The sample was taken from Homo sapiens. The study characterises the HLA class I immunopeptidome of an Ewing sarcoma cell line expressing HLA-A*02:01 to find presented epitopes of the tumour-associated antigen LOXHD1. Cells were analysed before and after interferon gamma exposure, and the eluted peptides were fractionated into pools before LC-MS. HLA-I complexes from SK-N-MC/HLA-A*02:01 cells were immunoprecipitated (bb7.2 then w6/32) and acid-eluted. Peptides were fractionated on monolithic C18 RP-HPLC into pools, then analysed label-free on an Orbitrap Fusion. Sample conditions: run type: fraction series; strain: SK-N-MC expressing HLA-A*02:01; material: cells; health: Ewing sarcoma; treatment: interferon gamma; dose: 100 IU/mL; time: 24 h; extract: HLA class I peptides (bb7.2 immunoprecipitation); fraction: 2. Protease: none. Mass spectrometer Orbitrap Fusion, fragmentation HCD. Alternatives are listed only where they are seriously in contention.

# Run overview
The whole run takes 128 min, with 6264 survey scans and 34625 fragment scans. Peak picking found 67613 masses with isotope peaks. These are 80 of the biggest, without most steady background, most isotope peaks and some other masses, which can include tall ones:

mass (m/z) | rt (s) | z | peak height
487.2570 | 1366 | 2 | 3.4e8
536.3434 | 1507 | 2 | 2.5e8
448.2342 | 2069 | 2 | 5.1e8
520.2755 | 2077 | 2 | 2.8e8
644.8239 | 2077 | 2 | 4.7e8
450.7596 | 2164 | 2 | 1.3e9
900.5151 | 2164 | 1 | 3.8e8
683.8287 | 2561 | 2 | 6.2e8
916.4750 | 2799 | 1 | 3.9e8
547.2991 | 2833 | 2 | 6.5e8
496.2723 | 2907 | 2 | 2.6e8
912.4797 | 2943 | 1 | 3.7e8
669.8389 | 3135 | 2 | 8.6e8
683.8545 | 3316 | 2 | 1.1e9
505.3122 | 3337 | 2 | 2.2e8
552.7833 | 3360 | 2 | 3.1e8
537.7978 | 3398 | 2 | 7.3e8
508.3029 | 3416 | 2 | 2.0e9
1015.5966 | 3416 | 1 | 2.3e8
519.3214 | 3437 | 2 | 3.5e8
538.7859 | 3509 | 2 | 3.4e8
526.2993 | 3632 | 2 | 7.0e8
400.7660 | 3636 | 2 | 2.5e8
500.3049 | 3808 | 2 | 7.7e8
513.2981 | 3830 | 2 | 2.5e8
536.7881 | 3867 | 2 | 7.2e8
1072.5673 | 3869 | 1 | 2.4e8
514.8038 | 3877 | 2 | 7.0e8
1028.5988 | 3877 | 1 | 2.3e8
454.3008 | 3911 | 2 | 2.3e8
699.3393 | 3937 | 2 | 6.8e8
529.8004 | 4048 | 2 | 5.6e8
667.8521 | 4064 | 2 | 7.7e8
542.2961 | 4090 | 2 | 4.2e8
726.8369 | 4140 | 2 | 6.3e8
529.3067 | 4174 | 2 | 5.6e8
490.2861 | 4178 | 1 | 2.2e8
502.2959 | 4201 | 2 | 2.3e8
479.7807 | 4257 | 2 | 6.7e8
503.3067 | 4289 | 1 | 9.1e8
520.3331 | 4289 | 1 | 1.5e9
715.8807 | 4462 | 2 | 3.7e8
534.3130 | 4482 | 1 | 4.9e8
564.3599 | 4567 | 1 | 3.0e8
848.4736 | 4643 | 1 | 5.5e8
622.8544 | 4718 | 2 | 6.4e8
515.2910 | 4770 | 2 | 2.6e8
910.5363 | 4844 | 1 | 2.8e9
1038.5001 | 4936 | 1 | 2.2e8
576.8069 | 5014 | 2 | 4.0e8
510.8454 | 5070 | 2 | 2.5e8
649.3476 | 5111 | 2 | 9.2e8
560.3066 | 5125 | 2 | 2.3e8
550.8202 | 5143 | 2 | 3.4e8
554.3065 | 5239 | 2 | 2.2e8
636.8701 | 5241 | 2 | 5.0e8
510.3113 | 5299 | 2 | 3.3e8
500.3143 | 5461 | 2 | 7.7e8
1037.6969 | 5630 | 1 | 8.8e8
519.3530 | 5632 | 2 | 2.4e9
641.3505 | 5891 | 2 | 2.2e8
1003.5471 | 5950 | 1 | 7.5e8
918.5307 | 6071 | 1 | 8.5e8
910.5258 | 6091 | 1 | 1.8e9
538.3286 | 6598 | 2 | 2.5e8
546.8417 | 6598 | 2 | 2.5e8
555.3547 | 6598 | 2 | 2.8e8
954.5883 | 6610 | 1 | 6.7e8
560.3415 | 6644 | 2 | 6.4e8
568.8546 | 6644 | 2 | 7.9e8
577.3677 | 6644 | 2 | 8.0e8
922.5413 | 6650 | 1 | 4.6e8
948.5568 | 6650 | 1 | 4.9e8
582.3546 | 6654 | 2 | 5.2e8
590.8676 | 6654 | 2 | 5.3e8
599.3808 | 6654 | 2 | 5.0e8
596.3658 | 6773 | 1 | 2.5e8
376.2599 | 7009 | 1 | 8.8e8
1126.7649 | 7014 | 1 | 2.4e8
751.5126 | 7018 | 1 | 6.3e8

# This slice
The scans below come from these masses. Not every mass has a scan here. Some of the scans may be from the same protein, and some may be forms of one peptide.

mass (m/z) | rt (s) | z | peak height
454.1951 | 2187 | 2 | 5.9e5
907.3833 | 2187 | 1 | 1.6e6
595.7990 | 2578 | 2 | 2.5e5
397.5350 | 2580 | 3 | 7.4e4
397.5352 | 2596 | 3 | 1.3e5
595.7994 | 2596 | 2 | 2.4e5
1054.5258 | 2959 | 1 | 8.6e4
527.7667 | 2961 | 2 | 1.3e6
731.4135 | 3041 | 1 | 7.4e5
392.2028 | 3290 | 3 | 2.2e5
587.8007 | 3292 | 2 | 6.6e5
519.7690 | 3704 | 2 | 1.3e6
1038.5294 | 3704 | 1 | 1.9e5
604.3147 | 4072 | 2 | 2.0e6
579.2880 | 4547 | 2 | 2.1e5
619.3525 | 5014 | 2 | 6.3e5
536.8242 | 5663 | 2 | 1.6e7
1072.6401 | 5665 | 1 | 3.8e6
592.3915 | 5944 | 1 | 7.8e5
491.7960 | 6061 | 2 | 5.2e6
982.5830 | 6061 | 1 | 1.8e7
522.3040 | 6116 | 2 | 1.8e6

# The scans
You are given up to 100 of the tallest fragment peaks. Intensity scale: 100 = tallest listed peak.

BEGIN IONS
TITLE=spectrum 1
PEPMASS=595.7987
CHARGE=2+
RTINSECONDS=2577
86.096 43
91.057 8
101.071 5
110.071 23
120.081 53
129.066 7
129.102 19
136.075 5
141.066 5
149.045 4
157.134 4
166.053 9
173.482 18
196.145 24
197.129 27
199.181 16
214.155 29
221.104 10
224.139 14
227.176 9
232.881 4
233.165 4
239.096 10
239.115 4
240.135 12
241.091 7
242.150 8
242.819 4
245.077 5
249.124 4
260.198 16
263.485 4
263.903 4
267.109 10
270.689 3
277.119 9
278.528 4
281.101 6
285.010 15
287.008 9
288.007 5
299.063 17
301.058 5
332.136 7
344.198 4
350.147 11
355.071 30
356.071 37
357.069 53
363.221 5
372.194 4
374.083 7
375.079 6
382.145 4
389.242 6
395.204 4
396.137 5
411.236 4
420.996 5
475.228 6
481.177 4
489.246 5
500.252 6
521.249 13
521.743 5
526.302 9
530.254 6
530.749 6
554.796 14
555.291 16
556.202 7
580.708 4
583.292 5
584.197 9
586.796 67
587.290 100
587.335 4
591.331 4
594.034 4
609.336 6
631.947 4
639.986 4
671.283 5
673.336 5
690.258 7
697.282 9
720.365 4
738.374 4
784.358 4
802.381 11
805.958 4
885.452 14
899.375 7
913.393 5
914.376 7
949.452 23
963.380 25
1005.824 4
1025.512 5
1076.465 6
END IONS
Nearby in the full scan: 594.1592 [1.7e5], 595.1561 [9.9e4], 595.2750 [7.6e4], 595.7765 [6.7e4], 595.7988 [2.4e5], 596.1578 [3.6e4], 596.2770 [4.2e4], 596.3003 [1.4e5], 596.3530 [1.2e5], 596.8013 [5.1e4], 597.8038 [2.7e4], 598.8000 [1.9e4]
Rank 1: QLFEM[Oxidation]HEKL - 99%
From: Telomere-associated protein RIF1 (RIF1, Q5UIP0)
Assignments: 86.096 [Imm-L/I], 101.071 [a1], 110.071 [Imm-H], 120.081 [Imm-F], 214.155 [a2], 224.139 [b2-H2O], 239.115 [internal HE-CO], 242.150 [b2], 249.124 [internal FE-CO], 260.198 [y2], 267.109 [internal HE], 277.119 [internal FE], 372.194 [b3-NH3], 389.242 [y3], 395.204 [internal HEK], 475.228 [y7++], 500.252 [b4-H2O], 521.249 [b8-H2O++], 521.743 [b8-NH3++], 526.302 [y4], 530.254 [b8++], 586.796 [precursor-H2O++], 587.290 [precursor-NH3++], 609.336 [y5-CH4SO], 673.336 [y5], 802.381 [y6], 885.452 [y7-CH4SO], 913.393 [b7-H2O], 914.376 [b7-NH3], 949.452 [y7]

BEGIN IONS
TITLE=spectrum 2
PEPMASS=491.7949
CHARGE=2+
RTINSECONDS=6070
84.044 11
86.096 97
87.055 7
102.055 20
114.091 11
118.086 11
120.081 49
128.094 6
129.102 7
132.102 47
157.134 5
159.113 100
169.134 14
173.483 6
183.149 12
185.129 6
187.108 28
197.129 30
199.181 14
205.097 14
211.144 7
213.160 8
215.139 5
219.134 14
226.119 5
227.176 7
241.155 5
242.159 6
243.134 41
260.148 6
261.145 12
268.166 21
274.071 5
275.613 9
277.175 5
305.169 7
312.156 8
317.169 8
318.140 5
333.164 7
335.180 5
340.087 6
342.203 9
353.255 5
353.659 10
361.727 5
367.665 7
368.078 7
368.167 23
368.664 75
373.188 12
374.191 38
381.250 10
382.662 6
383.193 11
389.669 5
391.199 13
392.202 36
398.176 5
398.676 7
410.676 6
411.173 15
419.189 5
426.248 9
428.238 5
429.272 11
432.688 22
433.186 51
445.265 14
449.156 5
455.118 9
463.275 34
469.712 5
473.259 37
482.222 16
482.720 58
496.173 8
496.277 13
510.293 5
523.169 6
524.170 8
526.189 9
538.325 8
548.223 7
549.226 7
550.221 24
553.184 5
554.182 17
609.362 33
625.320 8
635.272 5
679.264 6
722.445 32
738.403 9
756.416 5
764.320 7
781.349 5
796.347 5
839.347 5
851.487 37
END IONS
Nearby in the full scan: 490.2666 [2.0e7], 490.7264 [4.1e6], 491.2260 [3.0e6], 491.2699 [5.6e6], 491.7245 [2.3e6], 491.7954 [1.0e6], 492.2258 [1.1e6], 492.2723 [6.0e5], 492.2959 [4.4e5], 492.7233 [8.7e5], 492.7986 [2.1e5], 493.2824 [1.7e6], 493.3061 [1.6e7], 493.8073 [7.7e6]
Rank 1: IIDPVALEI - 90%; else LLPDGILEI - 5%
The fragments do not clearly separate these candidates.
From: Telomere-associated protein RIF1 (RIF1, Q5UIP0)
Assignments (best match): 84.044 [Imm-E-H2O], 86.096 [Imm-L/I], 102.055 [Imm-E], 114.091 [y1-H2O], 132.102 [y1], 199.181 [a2], 227.176 [b2], 243.134 [y2-H2O], 261.145 [y2], 268.166 [internal PVA], 312.156 [internal DPV], 342.203 [b3], 381.250 [internal PVAL], 383.193 [internal DPVA], 445.265 [y4], 510.293 [internal PVALE], 538.325 [b5], 609.362 [b6], 722.445 [b7], 738.403 [y7-H2O], 756.416 [y7], 851.487 [b8]

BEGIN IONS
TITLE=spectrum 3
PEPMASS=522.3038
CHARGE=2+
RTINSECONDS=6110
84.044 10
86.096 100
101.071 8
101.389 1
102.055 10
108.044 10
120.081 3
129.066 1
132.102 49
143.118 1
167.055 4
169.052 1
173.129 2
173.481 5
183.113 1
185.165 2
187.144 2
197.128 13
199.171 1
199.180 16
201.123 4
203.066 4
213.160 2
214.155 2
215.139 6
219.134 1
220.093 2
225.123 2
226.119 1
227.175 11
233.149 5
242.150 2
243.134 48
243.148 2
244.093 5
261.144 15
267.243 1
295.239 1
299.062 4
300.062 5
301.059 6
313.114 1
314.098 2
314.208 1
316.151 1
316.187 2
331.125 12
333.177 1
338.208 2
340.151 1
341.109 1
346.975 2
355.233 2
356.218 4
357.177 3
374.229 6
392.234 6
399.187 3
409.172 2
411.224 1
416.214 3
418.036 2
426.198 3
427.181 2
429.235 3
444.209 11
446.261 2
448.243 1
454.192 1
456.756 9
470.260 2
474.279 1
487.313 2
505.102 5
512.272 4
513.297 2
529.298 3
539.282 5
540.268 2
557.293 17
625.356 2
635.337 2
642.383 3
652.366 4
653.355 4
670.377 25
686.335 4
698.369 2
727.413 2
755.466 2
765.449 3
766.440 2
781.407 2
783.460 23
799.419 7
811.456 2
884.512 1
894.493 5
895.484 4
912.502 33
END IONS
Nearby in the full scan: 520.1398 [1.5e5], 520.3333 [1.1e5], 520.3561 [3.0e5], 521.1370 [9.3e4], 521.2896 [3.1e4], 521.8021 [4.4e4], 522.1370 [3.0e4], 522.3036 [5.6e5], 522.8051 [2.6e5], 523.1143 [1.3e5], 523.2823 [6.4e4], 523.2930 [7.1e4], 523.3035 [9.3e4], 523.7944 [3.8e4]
Rank 1: LLSDQILEL - 45%; else ISDQLLLEI - 45%; else SLQDLLLEI - 5%
The fragments do not clearly separate these candidates.
From: Ninein (NIN, Q8N4C6), if the peptide is right
Assignments (best match): 84.044 [Imm-E-H2O], 86.096 [Imm-L/I], 101.071 [Imm-Q], 102.055 [Imm-E], 132.102 [y1], 173.129 [internal LS-CO], 183.113 [internal LS-H2O], 199.180 [a2], 201.123 [internal LS], 203.066 [internal SD], 214.155 [internal QI-CO], 227.175 [b2], 242.150 [internal QI], 243.134 [y2-H2O], 244.093 [internal DQ], 261.144 [y2], 313.114 [internal SDQ-H2O], 314.208 [b3], 316.151 [internal LSD], 331.125 [internal SDQ], 355.233 [internal QIL], 356.218 [y3-H2O], 357.177 [internal DQI], 374.229 [y3], 411.224 [b4-H2O], 429.235 [b4], 444.209 [internal LSDQ], 470.260 [internal DQIL], 487.313 [y4], 513.297 [precursor-H2O++], 529.298 [a5], 539.282 [b5-H2O], 540.268 [b5-NH3], 557.293 [b5], 642.383 [a6], 652.366 [b6-H2O], 653.355 [b6-NH3], 670.377 [b6], 755.466 [a7], 765.449 [b7-H2O], 766.440 [b7-NH3], 783.460 [b7], 799.419 [y7-H2O], 884.512 [a8], 894.493 [b8-H2O], 895.484 [b8-NH3], 912.502 [b8]

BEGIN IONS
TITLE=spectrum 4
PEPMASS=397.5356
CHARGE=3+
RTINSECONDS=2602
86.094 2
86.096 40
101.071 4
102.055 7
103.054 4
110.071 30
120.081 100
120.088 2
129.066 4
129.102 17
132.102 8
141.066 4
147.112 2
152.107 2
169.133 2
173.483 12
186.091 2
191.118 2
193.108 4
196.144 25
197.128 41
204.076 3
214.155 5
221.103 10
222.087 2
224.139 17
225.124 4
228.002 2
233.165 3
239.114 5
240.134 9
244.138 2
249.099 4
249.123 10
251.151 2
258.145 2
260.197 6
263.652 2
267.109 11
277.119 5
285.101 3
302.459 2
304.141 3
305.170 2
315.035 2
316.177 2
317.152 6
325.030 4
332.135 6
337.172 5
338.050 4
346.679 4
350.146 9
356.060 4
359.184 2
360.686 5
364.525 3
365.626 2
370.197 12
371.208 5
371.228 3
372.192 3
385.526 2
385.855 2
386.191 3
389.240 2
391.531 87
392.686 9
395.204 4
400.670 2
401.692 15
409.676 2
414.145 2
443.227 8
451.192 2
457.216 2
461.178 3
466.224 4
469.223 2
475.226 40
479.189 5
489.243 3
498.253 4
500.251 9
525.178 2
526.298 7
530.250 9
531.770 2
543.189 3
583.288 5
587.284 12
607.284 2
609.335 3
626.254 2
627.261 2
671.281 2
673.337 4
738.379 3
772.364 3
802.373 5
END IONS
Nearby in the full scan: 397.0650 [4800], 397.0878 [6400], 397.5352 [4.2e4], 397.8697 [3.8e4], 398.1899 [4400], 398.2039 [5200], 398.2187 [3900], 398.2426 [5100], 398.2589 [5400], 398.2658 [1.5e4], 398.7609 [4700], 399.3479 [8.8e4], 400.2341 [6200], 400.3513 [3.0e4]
The same neutral mass as scan 1, in a different charge state and at about the same time. Shared peaks include scan 1's b8++, y2, y3, y4, y5, y6 and y7++.
Rank 1: QLFEM[Oxidation]HEKL - 99%
From: Telomere-associated protein RIF1 (RIF1, Q5UIP0)
Assignments: 86.096 [Imm-L/I], 101.071 [a1], 102.055 [Imm-E], 110.071 [Imm-H], 120.081 [Imm-F], 132.102 [y1], 214.155 [a2], 224.139 [b2-H2O], 225.124 [b2-NH3], 239.114 [internal HE-CO], 240.134 [internal EK-H2O], 249.099 [internal HE-H2O], 249.123 [internal FE-CO], 258.145 [internal EK], 260.197 [y2], 263.652 [y4++], 267.109 [internal HE], 277.119 [internal FE], 285.101 [internal M[Oxidation]H], 305.170 [y5-CH4SO++], 317.152 [y7+++], 337.172 [y5++], 371.208 [b3-H2O], 371.228 [y3-H2O], 372.192 [b3-NH3], 389.240 [y3], 391.531 [precursor-H2O+++], 392.686 [y6-H2O++], 395.204 [internal HEK], 401.692 [y6++], 414.145 [internal EM[Oxidation]H], 443.227 [y7-CH4SO++], 466.224 [y7-H2O++], 475.226 [y7++], 500.251 [b4-H2O], 526.298 [y4], 530.250 [b8++], 531.770 [y8++], 543.189 [internal EM[Oxidation]HE], 609.335 [y5-CH4SO], 673.337 [y5], 738.379 [y6-CH4SO], 802.373 [y6]

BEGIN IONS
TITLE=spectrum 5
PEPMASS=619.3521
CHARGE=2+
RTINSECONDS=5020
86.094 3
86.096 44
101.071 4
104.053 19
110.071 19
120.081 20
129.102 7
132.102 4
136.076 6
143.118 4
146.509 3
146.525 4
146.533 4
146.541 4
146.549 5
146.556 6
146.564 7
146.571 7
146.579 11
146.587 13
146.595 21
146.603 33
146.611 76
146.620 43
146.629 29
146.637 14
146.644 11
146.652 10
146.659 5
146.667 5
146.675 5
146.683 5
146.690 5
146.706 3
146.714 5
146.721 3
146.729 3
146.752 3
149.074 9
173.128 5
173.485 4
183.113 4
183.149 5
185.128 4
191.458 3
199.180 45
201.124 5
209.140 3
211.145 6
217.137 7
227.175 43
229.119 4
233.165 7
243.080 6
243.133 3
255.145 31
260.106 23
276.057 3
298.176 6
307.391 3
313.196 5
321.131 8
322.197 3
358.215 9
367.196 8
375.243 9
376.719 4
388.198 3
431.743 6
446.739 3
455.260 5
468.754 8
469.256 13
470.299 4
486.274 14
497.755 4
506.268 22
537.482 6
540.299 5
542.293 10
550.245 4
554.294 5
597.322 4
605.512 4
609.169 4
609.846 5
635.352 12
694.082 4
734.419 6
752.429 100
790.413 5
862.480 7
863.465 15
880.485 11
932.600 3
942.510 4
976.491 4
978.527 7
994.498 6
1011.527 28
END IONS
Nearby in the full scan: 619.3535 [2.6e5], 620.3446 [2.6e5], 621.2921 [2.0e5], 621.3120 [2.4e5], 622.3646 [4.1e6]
Rank 1: LLMQPLSSIHV - 99%
From: Telomere-associated protein RIF1 (RIF1, Q5UIP0)
Assignments: 86.096 [Imm-L/I], 101.071 [Imm-Q], 104.053 [Imm-M], 110.071 [Imm-H], 173.128 [internal LS-CO], 183.113 [internal LS-H2O], 183.149 [internal PL-CO], 199.180 [a2], 201.124 [internal LS], 211.145 [internal PL], 227.175 [b2], 255.145 [y2], 260.106 [internal MQ], 298.176 [internal PLS], 358.215 [b3], 376.719 [y7++], 431.743 [y8-H2O++], 455.260 [y4], 486.274 [b4], 497.755 [y9-NH3++], 506.268 [y9++], 542.293 [y5], 554.294 [y10-NH3++], 635.352 [internal PLSSIH], 734.419 [y7-H2O], 752.429 [y7], 862.480 [y8-H2O], 863.465 [y8-NH3], 880.485 [y8], 994.498 [y9-NH3], 1011.527 [y9]

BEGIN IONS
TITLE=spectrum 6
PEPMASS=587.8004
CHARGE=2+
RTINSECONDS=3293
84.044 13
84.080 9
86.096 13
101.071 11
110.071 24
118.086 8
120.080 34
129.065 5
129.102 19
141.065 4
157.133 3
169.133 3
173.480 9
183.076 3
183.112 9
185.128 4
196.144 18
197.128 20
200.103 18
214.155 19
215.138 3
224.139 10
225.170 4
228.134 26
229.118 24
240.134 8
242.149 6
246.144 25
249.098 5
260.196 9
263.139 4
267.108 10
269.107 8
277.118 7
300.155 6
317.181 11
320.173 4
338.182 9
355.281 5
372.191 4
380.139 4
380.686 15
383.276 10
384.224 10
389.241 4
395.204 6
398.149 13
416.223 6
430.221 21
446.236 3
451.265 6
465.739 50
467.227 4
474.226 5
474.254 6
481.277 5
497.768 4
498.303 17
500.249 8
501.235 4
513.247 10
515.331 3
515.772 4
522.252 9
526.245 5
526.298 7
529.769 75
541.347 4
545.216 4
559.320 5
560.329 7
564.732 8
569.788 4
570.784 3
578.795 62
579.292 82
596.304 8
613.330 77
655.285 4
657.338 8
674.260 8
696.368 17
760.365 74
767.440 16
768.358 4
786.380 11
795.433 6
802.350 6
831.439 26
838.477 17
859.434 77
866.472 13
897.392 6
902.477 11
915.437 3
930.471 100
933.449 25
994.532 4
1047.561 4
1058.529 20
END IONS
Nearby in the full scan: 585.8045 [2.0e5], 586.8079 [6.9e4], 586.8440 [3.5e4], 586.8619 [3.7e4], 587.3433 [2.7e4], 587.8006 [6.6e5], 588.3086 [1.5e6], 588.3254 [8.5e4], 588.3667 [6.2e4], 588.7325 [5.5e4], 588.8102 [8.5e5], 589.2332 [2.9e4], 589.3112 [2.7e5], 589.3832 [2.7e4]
Against scan 1, this peptide measures about 16.00 Da lighter. The peaks in common include scan 1's b2, y2, y3 and y4. Moved by the same mass, divided by the ion's charge: scan 1's b8++ to 522.252, y5 to 657.338, y6 to 786.380, y7 to 933.449, y7++ to 467.227.
Rank 1: QLFEMHEKL - 99%
From: Telomere-associated protein RIF1 (RIF1, Q5UIP0)
Assignments: 84.044 [Imm-E-H2O], 84.080 [Imm-K-NH3], 86.096 [Imm-L/I], 101.071 [a1], 110.071 [Imm-H], 120.080 [Imm-F], 214.155 [a2], 224.139 [b2-H2O], 242.149 [b2], 260.196 [y2], 372.191 [b3-NH3], 380.139 [internal EMH-H2O], 389.241 [y3], 395.204 [internal HEK], 398.149 [internal EMH], 467.227 [y7++], 500.249 [b4-H2O], 501.235 [b4-NH3], 513.247 [b8-H2O++], 522.252 [b8++], 526.245 [internal MHEK], 526.298 [y4], 545.216 [internal FEMH], 578.795 [precursor-H2O++], 579.292 [precursor-NH3++], 657.338 [y5], 786.380 [y6], 897.392 [b7-H2O], 915.437 [y7-H2O], 933.449 [y7]
Probable second peptide in the scan: RLIDDM[Oxidation]VAQV [z=2] - 118.086 [y1], 246.144 [y2], 317.181 [y3], 383.276 [b3], 498.303 [b4], 613.330 [b5], 760.365 [b6], 859.434 [b7], 930.471 [b8], 1058.529 [b9]

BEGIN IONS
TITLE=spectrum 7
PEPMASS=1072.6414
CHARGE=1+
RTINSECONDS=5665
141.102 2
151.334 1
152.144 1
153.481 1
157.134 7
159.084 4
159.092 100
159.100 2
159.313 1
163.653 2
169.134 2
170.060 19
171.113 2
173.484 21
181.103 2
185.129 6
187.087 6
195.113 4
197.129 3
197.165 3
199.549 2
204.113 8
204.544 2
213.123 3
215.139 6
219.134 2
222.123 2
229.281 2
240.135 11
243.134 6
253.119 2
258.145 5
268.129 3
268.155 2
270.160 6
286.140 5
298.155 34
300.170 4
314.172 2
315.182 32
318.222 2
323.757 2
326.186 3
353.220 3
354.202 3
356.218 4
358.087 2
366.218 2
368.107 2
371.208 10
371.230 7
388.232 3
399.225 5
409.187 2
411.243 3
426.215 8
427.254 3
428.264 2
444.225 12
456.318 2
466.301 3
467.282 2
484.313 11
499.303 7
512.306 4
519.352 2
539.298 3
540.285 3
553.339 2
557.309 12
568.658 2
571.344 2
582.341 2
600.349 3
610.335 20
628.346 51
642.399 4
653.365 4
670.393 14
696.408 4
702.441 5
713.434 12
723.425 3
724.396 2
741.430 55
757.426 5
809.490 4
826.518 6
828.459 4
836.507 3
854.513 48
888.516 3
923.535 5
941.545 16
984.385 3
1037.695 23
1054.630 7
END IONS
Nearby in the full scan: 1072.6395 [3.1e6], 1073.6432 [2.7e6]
Rank 1: AIWKELISL - 99%
From: Telomere-associated protein RIF1 (RIF1, Q5UIP0)
Assignments: 157.134 [a2], 159.092 [Imm-W], 185.129 [b2], 215.139 [internal EL-CO], 219.134 [y2], 240.135 [internal KE-H2O], 243.134 [internal EL], 258.145 [internal KE], 300.170 [internal IW], 315.182 [internal WK], 353.220 [internal KEL-H2O], 356.218 [internal ELI], 371.208 [b3], 371.230 [internal KEL], 426.215 [internal WKE-H2O], 428.264 [internal IWK], 444.225 [internal WKE], 484.313 [internal KELI], 499.303 [b4], 557.309 [internal IWKE], 600.349 [a5], 610.335 [b5-H2O], 628.346 [b5], 702.441 [y6], 713.434 [a6], 723.425 [b6-H2O], 724.396 [b6-NH3], 741.430 [b6], 826.518 [a7], 836.507 [b7-H2O], 854.513 [b7], 888.516 [y7], 923.535 [b8-H2O], 941.545 [b8], 1054.630 [precursor-H2O]

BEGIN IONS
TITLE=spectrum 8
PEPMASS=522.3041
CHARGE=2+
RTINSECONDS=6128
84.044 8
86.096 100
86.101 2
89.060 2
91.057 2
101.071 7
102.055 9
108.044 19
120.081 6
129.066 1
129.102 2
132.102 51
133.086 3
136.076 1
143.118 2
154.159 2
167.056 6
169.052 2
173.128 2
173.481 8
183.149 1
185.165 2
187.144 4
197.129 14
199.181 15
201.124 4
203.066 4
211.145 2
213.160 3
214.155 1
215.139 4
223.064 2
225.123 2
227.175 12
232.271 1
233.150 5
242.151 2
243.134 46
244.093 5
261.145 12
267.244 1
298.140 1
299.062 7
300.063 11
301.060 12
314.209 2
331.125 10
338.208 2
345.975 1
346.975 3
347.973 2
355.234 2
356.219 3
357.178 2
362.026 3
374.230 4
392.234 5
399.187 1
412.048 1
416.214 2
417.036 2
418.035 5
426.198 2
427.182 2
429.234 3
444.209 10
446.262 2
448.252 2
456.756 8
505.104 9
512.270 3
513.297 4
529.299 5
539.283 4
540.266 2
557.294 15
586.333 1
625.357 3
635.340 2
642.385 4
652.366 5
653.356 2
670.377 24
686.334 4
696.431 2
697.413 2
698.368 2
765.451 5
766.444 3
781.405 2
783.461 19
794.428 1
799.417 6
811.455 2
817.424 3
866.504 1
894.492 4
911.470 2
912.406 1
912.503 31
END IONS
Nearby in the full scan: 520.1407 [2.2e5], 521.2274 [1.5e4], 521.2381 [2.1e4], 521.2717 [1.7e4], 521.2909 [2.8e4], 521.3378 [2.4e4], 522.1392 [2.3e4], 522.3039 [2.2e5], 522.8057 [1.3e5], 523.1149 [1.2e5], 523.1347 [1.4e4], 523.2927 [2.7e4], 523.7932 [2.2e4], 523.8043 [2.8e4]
Rank 1: LLSDQILEL - 45%; else SLQDLLLEI - 30%; else ISDQLLLEI - 25%
The fragments do not clearly separate these candidates.
From: Ninein (NIN, Q8N4C6), if the peptide is right
Assignments (best match): 84.044 [Imm-E-H2O], 86.096 [Imm-L/I], 101.071 [Imm-Q], 102.055 [Imm-E], 132.102 [y1], 173.128 [internal LS-CO], 199.181 [a2], 201.124 [internal LS], 203.066 [internal SD], 214.155 [internal QI-CO], 227.175 [b2], 242.151 [internal QI], 243.134 [y2-H2O], 244.093 [internal DQ], 261.145 [y2], 314.209 [b3], 331.125 [internal SDQ], 355.234 [internal QIL], 356.219 [y3-H2O], 357.178 [internal DQI], 374.230 [y3], 429.234 [b4], 444.209 [internal LSDQ], 513.297 [precursor-H2O++], 529.299 [a5], 539.283 [b5-H2O], 540.266 [b5-NH3], 557.294 [b5], 642.385 [a6], 652.366 [b6-H2O], 653.356 [b6-NH3], 670.377 [b6], 765.451 [b7-H2O], 783.461 [b7], 799.417 [y7-H2O], 817.424 [y7], 894.492 [b8-H2O], 912.503 [b8]

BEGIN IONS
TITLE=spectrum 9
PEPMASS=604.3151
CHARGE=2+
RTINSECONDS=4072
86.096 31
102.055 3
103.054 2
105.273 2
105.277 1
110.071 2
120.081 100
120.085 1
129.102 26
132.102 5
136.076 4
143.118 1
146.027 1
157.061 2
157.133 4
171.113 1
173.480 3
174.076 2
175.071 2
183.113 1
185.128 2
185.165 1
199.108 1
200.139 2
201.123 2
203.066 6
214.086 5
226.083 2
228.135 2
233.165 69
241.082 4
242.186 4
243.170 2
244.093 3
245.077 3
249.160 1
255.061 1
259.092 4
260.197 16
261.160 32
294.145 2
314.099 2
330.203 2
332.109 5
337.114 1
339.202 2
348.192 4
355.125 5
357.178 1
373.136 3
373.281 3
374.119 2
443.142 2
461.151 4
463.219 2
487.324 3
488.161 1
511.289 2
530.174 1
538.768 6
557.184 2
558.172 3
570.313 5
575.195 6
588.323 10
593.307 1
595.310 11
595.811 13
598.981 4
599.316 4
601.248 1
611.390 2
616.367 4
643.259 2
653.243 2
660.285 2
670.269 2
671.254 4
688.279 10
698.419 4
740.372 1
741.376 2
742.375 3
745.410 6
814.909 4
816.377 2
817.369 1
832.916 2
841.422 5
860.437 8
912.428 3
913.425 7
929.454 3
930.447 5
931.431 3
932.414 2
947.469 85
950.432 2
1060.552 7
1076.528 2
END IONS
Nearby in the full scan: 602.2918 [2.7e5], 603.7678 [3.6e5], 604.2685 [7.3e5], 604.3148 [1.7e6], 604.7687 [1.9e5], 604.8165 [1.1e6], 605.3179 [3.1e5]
Rank 1: FLSDEENLKL - 99%
From: 6-pyruvoyl tetrahydrobiopterin synthase (PTS, Q03393)
Assignments: 86.096 [Imm-L/I], 102.055 [Imm-E], 120.081 [Imm-F], 132.102 [y1], 175.071 [internal SD-CO], 183.113 [internal LS-H2O], 200.139 [internal NL-CO], 201.123 [internal LS], 203.066 [internal SD], 226.083 [internal EN-H2O], 228.135 [internal NL], 233.165 [a2], 241.082 [internal EE-H2O], 242.186 [y2-H2O], 243.170 [y2-NH3], 244.093 [internal EN], 245.077 [internal DE], 259.092 [internal EE], 260.197 [y2], 261.160 [b2], 314.099 [internal SDE-H2O], 332.109 [internal SDE], 348.192 [b3], 355.125 [internal EEN-H2O], 357.178 [internal ENL], 373.136 [internal EEN], 373.281 [y3], 374.119 [internal DEE], 461.151 [internal SDEE], 463.219 [b4], 487.324 [y4], 488.161 [internal DEEN], 538.768 [b9++], 595.310 [precursor-H2O++], 595.811 [precursor-H2O++ iso1], 616.367 [y5], 745.410 [y6], 860.437 [y7], 929.454 [y8-H2O], 930.447 [y8-NH3], 947.469 [y8], 1060.552 [y9], 1076.528 [b9]

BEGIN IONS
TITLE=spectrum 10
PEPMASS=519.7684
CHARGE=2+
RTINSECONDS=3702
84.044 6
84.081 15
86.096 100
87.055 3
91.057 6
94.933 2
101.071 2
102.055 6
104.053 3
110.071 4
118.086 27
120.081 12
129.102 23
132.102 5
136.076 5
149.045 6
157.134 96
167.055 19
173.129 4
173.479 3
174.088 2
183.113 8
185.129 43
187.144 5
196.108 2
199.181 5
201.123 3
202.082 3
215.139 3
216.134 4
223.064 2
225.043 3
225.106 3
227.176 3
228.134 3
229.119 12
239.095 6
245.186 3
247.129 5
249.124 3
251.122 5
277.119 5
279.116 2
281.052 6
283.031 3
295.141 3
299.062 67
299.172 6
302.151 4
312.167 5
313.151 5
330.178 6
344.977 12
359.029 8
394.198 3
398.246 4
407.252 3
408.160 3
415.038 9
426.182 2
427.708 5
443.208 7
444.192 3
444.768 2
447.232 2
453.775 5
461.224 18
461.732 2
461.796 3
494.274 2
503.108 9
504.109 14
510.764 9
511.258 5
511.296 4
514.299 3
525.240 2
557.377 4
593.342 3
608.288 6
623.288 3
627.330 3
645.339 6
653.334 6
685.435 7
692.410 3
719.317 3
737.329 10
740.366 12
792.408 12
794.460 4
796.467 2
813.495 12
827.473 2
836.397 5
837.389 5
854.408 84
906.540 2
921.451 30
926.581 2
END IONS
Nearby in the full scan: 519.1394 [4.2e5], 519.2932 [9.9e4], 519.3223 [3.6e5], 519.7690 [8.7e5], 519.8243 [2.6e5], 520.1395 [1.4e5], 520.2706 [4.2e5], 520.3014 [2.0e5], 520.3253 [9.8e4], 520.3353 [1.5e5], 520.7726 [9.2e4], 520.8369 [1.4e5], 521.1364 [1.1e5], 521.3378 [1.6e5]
Rank 1: AINSKMFEV - 99%
From: Poly(A) polymerase alpha (PAPOLA, P51003)
Assignments: 84.044 [Imm-E-H2O], 84.081 [Imm-K-NH3], 86.096 [Imm-L/I], 87.055 [Imm-N], 102.055 [Imm-E], 104.053 [Imm-M], 118.086 [y1], 120.081 [Imm-F], 157.134 [a2], 174.088 [internal NS-CO], 185.129 [b2], 202.082 [internal NS], 216.134 [internal SK], 228.134 [internal IN], 229.119 [y2-H2O], 247.129 [y2], 249.124 [internal FE-CO], 251.122 [internal MF-CO], 277.119 [internal FE], 279.116 [internal MF], 299.172 [b3], 312.167 [internal NSK-H2O], 330.178 [internal NSK], 394.198 [y3], 408.160 [internal MFE], 427.708 [y7++], 461.224 [b8++], 510.764 [precursor-H2O++], 511.258 [precursor-NH3++], 514.299 [b5], 525.240 [y4], 627.330 [b6-H2O], 645.339 [b6], 653.334 [y5], 740.366 [y6], 792.408 [b7], 836.397 [y7-H2O], 837.389 [y7-NH3], 854.408 [y7], 921.451 [b8]
Probable second peptide in the scan: KLDHVVTII [z=2] - 132.102 [y1], 245.186 [y2], 494.274 [b4], 593.342 [b5], 692.410 [b6], 906.540 [b8]

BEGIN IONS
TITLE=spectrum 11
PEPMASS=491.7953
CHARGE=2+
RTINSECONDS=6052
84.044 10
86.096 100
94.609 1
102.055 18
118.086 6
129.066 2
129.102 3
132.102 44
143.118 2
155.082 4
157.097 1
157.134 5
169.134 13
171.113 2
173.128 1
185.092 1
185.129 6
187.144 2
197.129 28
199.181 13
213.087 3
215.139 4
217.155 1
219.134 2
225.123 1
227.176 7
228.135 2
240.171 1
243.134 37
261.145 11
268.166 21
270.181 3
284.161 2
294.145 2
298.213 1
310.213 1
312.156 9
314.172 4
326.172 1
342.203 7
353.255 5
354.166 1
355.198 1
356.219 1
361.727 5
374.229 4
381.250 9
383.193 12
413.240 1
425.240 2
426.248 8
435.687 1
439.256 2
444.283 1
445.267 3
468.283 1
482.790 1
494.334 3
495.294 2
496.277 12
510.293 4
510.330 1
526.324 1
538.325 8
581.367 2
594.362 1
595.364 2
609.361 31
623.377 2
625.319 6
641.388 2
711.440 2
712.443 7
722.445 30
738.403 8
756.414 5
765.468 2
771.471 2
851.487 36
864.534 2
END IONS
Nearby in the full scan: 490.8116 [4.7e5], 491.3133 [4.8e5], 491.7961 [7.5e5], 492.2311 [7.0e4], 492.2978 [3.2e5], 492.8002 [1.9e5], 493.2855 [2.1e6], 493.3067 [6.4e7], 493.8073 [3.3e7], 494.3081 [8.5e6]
The same precursor as scan 2 and at about the same time. Recurring here: scan 2's b5, b6, b7, b8, y1, y2, y4 and y7.
Rank 1: IIDPVALEI - 99%
From: Telomere-associated protein RIF1 (RIF1, Q5UIP0)
Assignments: 84.044 [Imm-E-H2O], 86.096 [Imm-L/I], 102.055 [Imm-E], 132.102 [y1], 143.118 [internal VA-CO], 157.134 [internal AL-CO], 169.134 [internal PV-CO], 171.113 [internal VA], 185.092 [internal DP-CO], 185.129 [internal AL], 197.129 [internal PV], 199.181 [a2], 213.087 [internal DP], 227.176 [b2], 243.134 [y2-H2O], 261.145 [y2], 268.166 [internal PVA], 312.156 [internal DPV], 314.172 [internal ALE], 326.172 [internal IDP], 342.203 [b3], 356.219 [y3-H2O], 374.229 [y3], 381.250 [internal PVAL], 383.193 [internal DPVA], 413.240 [internal VALE], 425.240 [internal IDPV], 439.256 [b4], 445.267 [y4], 482.790 [precursor-H2O++], 510.293 [internal PVALE], 510.330 [a5], 526.324 [y5-H2O], 538.325 [b5], 581.367 [a6], 609.361 [b6], 623.377 [y6-H2O], 641.388 [y6], 722.445 [b7], 738.403 [y7-H2O], 756.414 [y7], 851.487 [b8]

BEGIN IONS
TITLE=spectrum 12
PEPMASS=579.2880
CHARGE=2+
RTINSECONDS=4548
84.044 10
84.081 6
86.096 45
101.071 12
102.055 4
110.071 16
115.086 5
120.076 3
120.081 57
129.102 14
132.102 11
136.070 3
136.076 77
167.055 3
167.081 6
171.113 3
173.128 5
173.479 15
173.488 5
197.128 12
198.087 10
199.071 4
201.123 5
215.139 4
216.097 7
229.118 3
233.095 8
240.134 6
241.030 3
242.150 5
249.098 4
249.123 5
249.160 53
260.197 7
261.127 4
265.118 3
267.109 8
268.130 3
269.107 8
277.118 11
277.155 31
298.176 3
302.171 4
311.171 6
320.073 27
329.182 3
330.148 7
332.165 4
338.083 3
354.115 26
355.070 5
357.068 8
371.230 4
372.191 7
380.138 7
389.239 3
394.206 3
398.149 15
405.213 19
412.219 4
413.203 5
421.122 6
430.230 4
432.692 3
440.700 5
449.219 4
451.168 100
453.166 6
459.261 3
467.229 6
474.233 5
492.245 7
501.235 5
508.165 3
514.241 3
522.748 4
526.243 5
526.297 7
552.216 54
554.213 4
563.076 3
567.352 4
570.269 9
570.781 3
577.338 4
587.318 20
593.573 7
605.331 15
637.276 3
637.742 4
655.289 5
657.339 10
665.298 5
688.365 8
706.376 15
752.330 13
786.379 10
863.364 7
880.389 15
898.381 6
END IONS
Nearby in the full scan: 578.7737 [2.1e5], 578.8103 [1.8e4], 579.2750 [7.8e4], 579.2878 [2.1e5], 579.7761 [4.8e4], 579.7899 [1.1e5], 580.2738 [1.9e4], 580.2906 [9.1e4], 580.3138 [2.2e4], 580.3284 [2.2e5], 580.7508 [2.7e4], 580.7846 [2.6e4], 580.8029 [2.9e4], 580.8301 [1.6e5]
Against scan 6, the neutral mass is about 17.02 Da lighter. The peaks in common include that scan's y2, y3, y4, y5, y6 and y7++.
Rank 1: [Gln->pyro-Glu]-QLFEMHEKL - 99%
From: Telomere-associated protein RIF1 (RIF1, Q5UIP0)
Assignments: 84.044 [a1], 84.081 [Imm-K-NH3], 86.096 [Imm-L/I], 101.071 [Imm-Q], 102.055 [Imm-E], 110.071 [Imm-H], 120.081 [Imm-F], 132.102 [y1], 197.128 [a2], 260.197 [y2], 371.230 [y3-H2O], 372.191 [b3], 380.138 [internal EMH-H2O], 389.239 [y3], 398.149 [internal EMH], 467.229 [y7++], 501.235 [b4], 526.243 [internal MHEK], 526.297 [y4], 657.339 [y5], 786.379 [y6], 898.381 [b7]

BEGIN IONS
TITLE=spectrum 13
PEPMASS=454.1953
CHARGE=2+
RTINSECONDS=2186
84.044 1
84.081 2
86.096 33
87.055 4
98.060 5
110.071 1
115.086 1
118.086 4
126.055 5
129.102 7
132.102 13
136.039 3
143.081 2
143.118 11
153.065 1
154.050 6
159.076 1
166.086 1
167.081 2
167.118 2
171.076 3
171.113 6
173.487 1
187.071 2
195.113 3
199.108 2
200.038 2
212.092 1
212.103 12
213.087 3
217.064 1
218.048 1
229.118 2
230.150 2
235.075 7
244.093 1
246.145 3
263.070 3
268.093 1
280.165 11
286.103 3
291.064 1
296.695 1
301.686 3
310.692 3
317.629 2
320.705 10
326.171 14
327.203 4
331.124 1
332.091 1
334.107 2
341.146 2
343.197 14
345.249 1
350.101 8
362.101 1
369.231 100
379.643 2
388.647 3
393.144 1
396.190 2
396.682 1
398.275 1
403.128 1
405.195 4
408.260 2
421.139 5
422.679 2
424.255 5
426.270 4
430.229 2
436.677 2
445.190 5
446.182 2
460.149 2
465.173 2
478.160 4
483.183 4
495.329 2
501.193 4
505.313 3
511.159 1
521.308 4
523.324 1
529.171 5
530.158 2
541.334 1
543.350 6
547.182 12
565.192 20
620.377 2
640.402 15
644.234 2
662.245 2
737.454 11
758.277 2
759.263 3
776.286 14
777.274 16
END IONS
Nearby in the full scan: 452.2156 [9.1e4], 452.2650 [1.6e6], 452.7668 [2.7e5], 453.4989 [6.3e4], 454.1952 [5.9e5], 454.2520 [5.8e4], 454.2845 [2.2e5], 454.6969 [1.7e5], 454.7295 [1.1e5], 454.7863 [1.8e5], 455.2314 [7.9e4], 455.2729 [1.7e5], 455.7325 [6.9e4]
Rank 1: SM[Oxidation]DAGSPNL - 99%
From: Mothers against decapentaplegic homolog 3 (SMAD3, P84022)
Assignments: 86.096 [Imm-L/I], 87.055 [Imm-N], 132.102 [y1], 171.076 [b2-CH4SO], 217.064 [b2-H2O], 229.118 [y2-NH3], 235.075 [b2], 244.093 [internal DAG], 246.145 [y2], 286.103 [b3-CH4SO], 326.171 [y3-NH3], 331.124 [internal DAGS], 332.091 [b3-H2O], 334.107 [internal M[Oxidation]DA], 343.197 [y3], 350.101 [b3], 393.144 [a4], 403.128 [b4-H2O], 421.139 [b4], 430.229 [y4], 445.190 [precursor-H2O++], 460.149 [b5-H2O], 478.160 [b5], 501.193 [b6-CH4SO], 547.182 [b6-H2O], 565.192 [b6], 644.234 [b7-H2O], 662.245 [b7], 758.277 [b8-H2O], 759.263 [b8-NH3], 776.286 [b8]

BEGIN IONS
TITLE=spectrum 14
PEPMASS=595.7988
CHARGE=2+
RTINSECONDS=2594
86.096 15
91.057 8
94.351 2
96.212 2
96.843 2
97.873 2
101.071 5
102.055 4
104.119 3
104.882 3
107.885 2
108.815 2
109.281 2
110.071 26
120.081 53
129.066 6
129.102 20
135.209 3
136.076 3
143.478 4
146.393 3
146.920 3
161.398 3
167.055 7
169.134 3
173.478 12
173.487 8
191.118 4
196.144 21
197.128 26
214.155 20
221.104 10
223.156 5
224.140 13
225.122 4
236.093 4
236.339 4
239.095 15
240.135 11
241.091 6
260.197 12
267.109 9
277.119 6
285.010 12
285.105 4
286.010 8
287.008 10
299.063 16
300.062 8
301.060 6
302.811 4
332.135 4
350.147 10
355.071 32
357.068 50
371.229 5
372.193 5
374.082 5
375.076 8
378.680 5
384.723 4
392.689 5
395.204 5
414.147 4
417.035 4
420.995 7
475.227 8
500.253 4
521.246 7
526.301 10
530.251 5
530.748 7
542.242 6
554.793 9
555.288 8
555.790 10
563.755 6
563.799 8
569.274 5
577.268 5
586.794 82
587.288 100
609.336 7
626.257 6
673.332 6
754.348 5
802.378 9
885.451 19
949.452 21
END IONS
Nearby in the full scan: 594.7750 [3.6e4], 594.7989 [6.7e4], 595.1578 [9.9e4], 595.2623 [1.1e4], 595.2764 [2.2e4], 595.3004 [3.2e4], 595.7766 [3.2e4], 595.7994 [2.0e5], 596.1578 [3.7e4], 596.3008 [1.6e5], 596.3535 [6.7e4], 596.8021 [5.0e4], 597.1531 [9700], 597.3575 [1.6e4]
The same precursor as scan 1 and at about the same time. The peaks in common include scan 1's b8++, y2, y4, y5, y6, y7 and y7++.
Rank 1: QLFEM[Oxidation]HEKL - 99%
From: Telomere-associated protein RIF1 (RIF1, Q5UIP0)
Assignments: 86.096 [Imm-L/I], 101.071 [a1], 102.055 [Imm-E], 110.071 [Imm-H], 120.081 [Imm-F], 214.155 [a2], 224.140 [b2-H2O], 225.122 [b2-NH3], 260.197 [y2], 267.109 [internal HE], 277.119 [internal FE], 285.105 [internal M[Oxidation]H], 371.229 [y3-H2O], 372.193 [b3-NH3], 392.689 [y6-H2O++], 395.204 [internal HEK], 414.147 [internal EM[Oxidation]H], 475.227 [y7++], 500.253 [b4-H2O], 521.246 [b8-H2O++], 526.301 [y4], 530.251 [b8++], 530.748 [b8++ iso1], 542.242 [internal M[Oxidation]HEK], 563.799 [precursor-CH4SO++], 586.794 [precursor-H2O++], 587.288 [precursor-NH3++], 609.336 [y5-CH4SO], 673.332 [y5], 802.378 [y6], 885.451 [y7-CH4SO], 949.452 [y7]

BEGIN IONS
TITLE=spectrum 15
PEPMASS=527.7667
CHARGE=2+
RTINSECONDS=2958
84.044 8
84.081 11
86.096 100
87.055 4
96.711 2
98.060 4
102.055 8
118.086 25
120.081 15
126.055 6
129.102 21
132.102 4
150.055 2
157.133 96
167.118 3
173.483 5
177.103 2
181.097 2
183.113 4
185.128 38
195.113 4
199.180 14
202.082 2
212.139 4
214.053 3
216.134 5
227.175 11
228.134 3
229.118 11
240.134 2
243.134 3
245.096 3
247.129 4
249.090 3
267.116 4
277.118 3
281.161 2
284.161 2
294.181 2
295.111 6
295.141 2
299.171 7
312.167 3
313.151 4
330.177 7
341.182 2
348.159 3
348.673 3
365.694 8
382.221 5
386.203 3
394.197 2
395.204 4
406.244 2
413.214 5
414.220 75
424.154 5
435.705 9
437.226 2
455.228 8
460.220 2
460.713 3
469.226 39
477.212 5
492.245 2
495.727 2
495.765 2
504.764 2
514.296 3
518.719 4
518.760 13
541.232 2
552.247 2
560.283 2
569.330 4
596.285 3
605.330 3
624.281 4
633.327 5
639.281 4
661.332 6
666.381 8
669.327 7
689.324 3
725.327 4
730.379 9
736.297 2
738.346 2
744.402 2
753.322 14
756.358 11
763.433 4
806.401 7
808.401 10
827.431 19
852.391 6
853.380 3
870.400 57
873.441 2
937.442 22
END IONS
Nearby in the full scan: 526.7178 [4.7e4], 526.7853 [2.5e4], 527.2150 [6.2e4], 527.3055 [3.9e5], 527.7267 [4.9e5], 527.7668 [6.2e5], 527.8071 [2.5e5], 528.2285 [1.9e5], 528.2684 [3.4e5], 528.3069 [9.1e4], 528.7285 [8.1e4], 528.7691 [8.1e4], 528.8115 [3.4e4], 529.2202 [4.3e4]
Compared with scan 10, the neutral mass is about 16.00 Da heavier. Recurring here: that scan's b2, b3, b5, y1, y2 and y3. Moved by the same mass, divided by the ion's charge: scan 10's b6 to 661.332, b7 to 808.401, b8 to 937.442, b8++ to 469.226, y4 to 541.232.
Rank 1: AINSKM[Oxidation]FEV - 99%
From: Poly(A) polymerase alpha (PAPOLA, P51003)
Assignments: 84.044 [Imm-E-H2O], 84.081 [Imm-K-NH3], 86.096 [Imm-L/I], 87.055 [Imm-N], 102.055 [Imm-E], 118.086 [y1], 120.081 [Imm-F], 157.133 [a2], 167.118 [b2-H2O], 185.128 [b2], 202.082 [internal NS], 216.134 [internal SK], 228.134 [internal IN], 229.118 [y2-H2O], 247.129 [y2], 267.116 [internal M[Oxidation]F-CO], 277.118 [internal FE], 281.161 [b3-H2O], 295.111 [internal M[Oxidation]F], 299.171 [b3], 312.167 [internal NSK-H2O], 330.177 [internal NSK], 386.203 [b4], 394.197 [y3], 424.154 [internal M[Oxidation]FE], 435.705 [y7++], 460.220 [b8-H2O++], 460.713 [b8-NH3++], 469.226 [b8++], 477.212 [internal NSKM[Oxidation]], 492.245 [y8++], 495.765 [precursor-CH4SO++], 514.296 [b5], 518.760 [precursor-H2O++], 541.232 [y4], 552.247 [internal KM[Oxidation]FE], 605.330 [y5-CH4SO], 661.332 [b6], 669.327 [y5], 738.346 [y6-H2O], 744.402 [b7-CH4SO], 756.358 [y6], 806.401 [y7-CH4SO], 808.401 [b7], 852.391 [y7-H2O], 853.380 [y7-NH3], 870.400 [y7], 873.441 [b8-CH4SO], 937.442 [b8]

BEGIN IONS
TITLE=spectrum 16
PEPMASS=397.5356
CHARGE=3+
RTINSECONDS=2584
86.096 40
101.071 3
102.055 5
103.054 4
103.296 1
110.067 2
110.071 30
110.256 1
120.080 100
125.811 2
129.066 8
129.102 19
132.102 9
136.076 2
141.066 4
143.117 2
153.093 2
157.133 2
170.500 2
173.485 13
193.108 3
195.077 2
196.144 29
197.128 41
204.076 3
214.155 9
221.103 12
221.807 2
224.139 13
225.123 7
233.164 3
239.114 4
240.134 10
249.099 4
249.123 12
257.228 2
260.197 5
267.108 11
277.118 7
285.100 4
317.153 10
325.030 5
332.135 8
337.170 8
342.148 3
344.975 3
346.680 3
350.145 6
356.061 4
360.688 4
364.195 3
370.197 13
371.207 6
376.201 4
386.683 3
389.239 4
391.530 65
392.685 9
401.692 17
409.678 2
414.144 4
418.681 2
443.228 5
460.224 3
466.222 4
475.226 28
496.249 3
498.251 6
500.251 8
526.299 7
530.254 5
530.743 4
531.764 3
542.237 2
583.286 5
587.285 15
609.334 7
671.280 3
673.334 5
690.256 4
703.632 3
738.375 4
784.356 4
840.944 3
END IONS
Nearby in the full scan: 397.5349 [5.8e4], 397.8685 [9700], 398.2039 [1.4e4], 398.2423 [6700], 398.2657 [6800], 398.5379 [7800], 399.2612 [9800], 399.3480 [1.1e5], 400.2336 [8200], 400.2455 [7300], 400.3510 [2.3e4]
Same precursor as scan 4 and at about the same time. Recurring here: scan 4's y3, y4, y5, y5++, y6++, y7++, y7+++ and y8++.
Rank 1: QLFEM[Oxidation]HEKL - 99%
From: Telomere-associated protein RIF1 (RIF1, Q5UIP0)
Assignments: 86.096 [Imm-L/I], 101.071 [a1], 102.055 [Imm-E], 110.071 [Imm-H], 120.080 [Imm-F], 132.102 [y1], 214.155 [a2], 224.139 [b2-H2O], 225.123 [b2-NH3], 239.114 [internal HE-CO], 249.099 [internal HE-H2O], 249.123 [internal FE-CO], 260.197 [y2], 267.108 [internal HE], 277.118 [internal FE], 285.100 [internal M[Oxidation]H], 317.153 [y7+++], 337.170 [y5++], 371.207 [b3-H2O], 376.201 [precursor-CH4SO+++], 389.239 [y3], 391.530 [precursor-H2O+++], 392.685 [y6-H2O++], 401.692 [y6++], 414.144 [internal EM[Oxidation]H], 443.228 [y7-CH4SO++], 466.222 [y7-H2O++], 475.226 [y7++], 500.251 [b4-H2O], 526.299 [y4], 530.254 [b8++], 531.764 [y8++], 542.237 [internal M[Oxidation]HEK], 609.334 [y5-CH4SO], 673.334 [y5], 738.375 [y6-CH4SO]

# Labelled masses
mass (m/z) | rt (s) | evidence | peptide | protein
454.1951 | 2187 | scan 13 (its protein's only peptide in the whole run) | SM[Oxidation]DAGSPNL | SMAD3 (rests on one peptide)
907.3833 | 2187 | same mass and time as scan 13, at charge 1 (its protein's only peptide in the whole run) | SM[Oxidation]DAGSPNL | SMAD3 (rests on one peptide)
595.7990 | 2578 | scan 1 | QLFEM[Oxidation]HEKL | RIF1
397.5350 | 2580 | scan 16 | QLFEM[Oxidation]HEKL | RIF1
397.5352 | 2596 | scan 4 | QLFEM[Oxidation]HEKL | RIF1
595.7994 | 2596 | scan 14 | QLFEM[Oxidation]HEKL | RIF1
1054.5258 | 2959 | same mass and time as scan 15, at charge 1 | AINSKM[Oxidation]FEV | PAPOLA
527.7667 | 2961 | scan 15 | AINSKM[Oxidation]FEV | PAPOLA
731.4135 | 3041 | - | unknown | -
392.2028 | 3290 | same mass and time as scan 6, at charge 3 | QLFEMHEKL | RIF1
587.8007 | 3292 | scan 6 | QLFEMHEKL | RIF1
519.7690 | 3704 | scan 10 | AINSKMFEV | PAPOLA
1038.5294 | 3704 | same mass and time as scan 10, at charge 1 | AINSKMFEV | PAPOLA
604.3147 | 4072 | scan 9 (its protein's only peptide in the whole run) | FLSDEENLKL | PTS (rests on one peptide)
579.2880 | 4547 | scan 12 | [Gln->pyro-Glu]-QLFEMHEKL | RIF1
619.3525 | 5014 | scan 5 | LLMQPLSSIHV | RIF1
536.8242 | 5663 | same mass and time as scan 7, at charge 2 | AIWKELISL | RIF1
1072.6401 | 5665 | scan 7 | AIWKELISL | RIF1
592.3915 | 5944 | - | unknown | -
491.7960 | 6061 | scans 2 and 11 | IIDPVALEI | RIF1
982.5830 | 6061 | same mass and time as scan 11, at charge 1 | IIDPVALEI | RIF1
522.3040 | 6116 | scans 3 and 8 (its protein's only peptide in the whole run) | LLSDQILEL (only a guess) | NIN, if the peptide is right (rests on one peptide)

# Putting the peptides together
- Scans 1, 2, 4, 5, 6, 7, 11, 12, 14 and 16: 4 peptides of Telomere-associated protein RIF1 (RIF1, Q5UIP0). These scans cover residues 319-329, 500-508, 2403-2411 and 2440-2448 of its 2472 residues.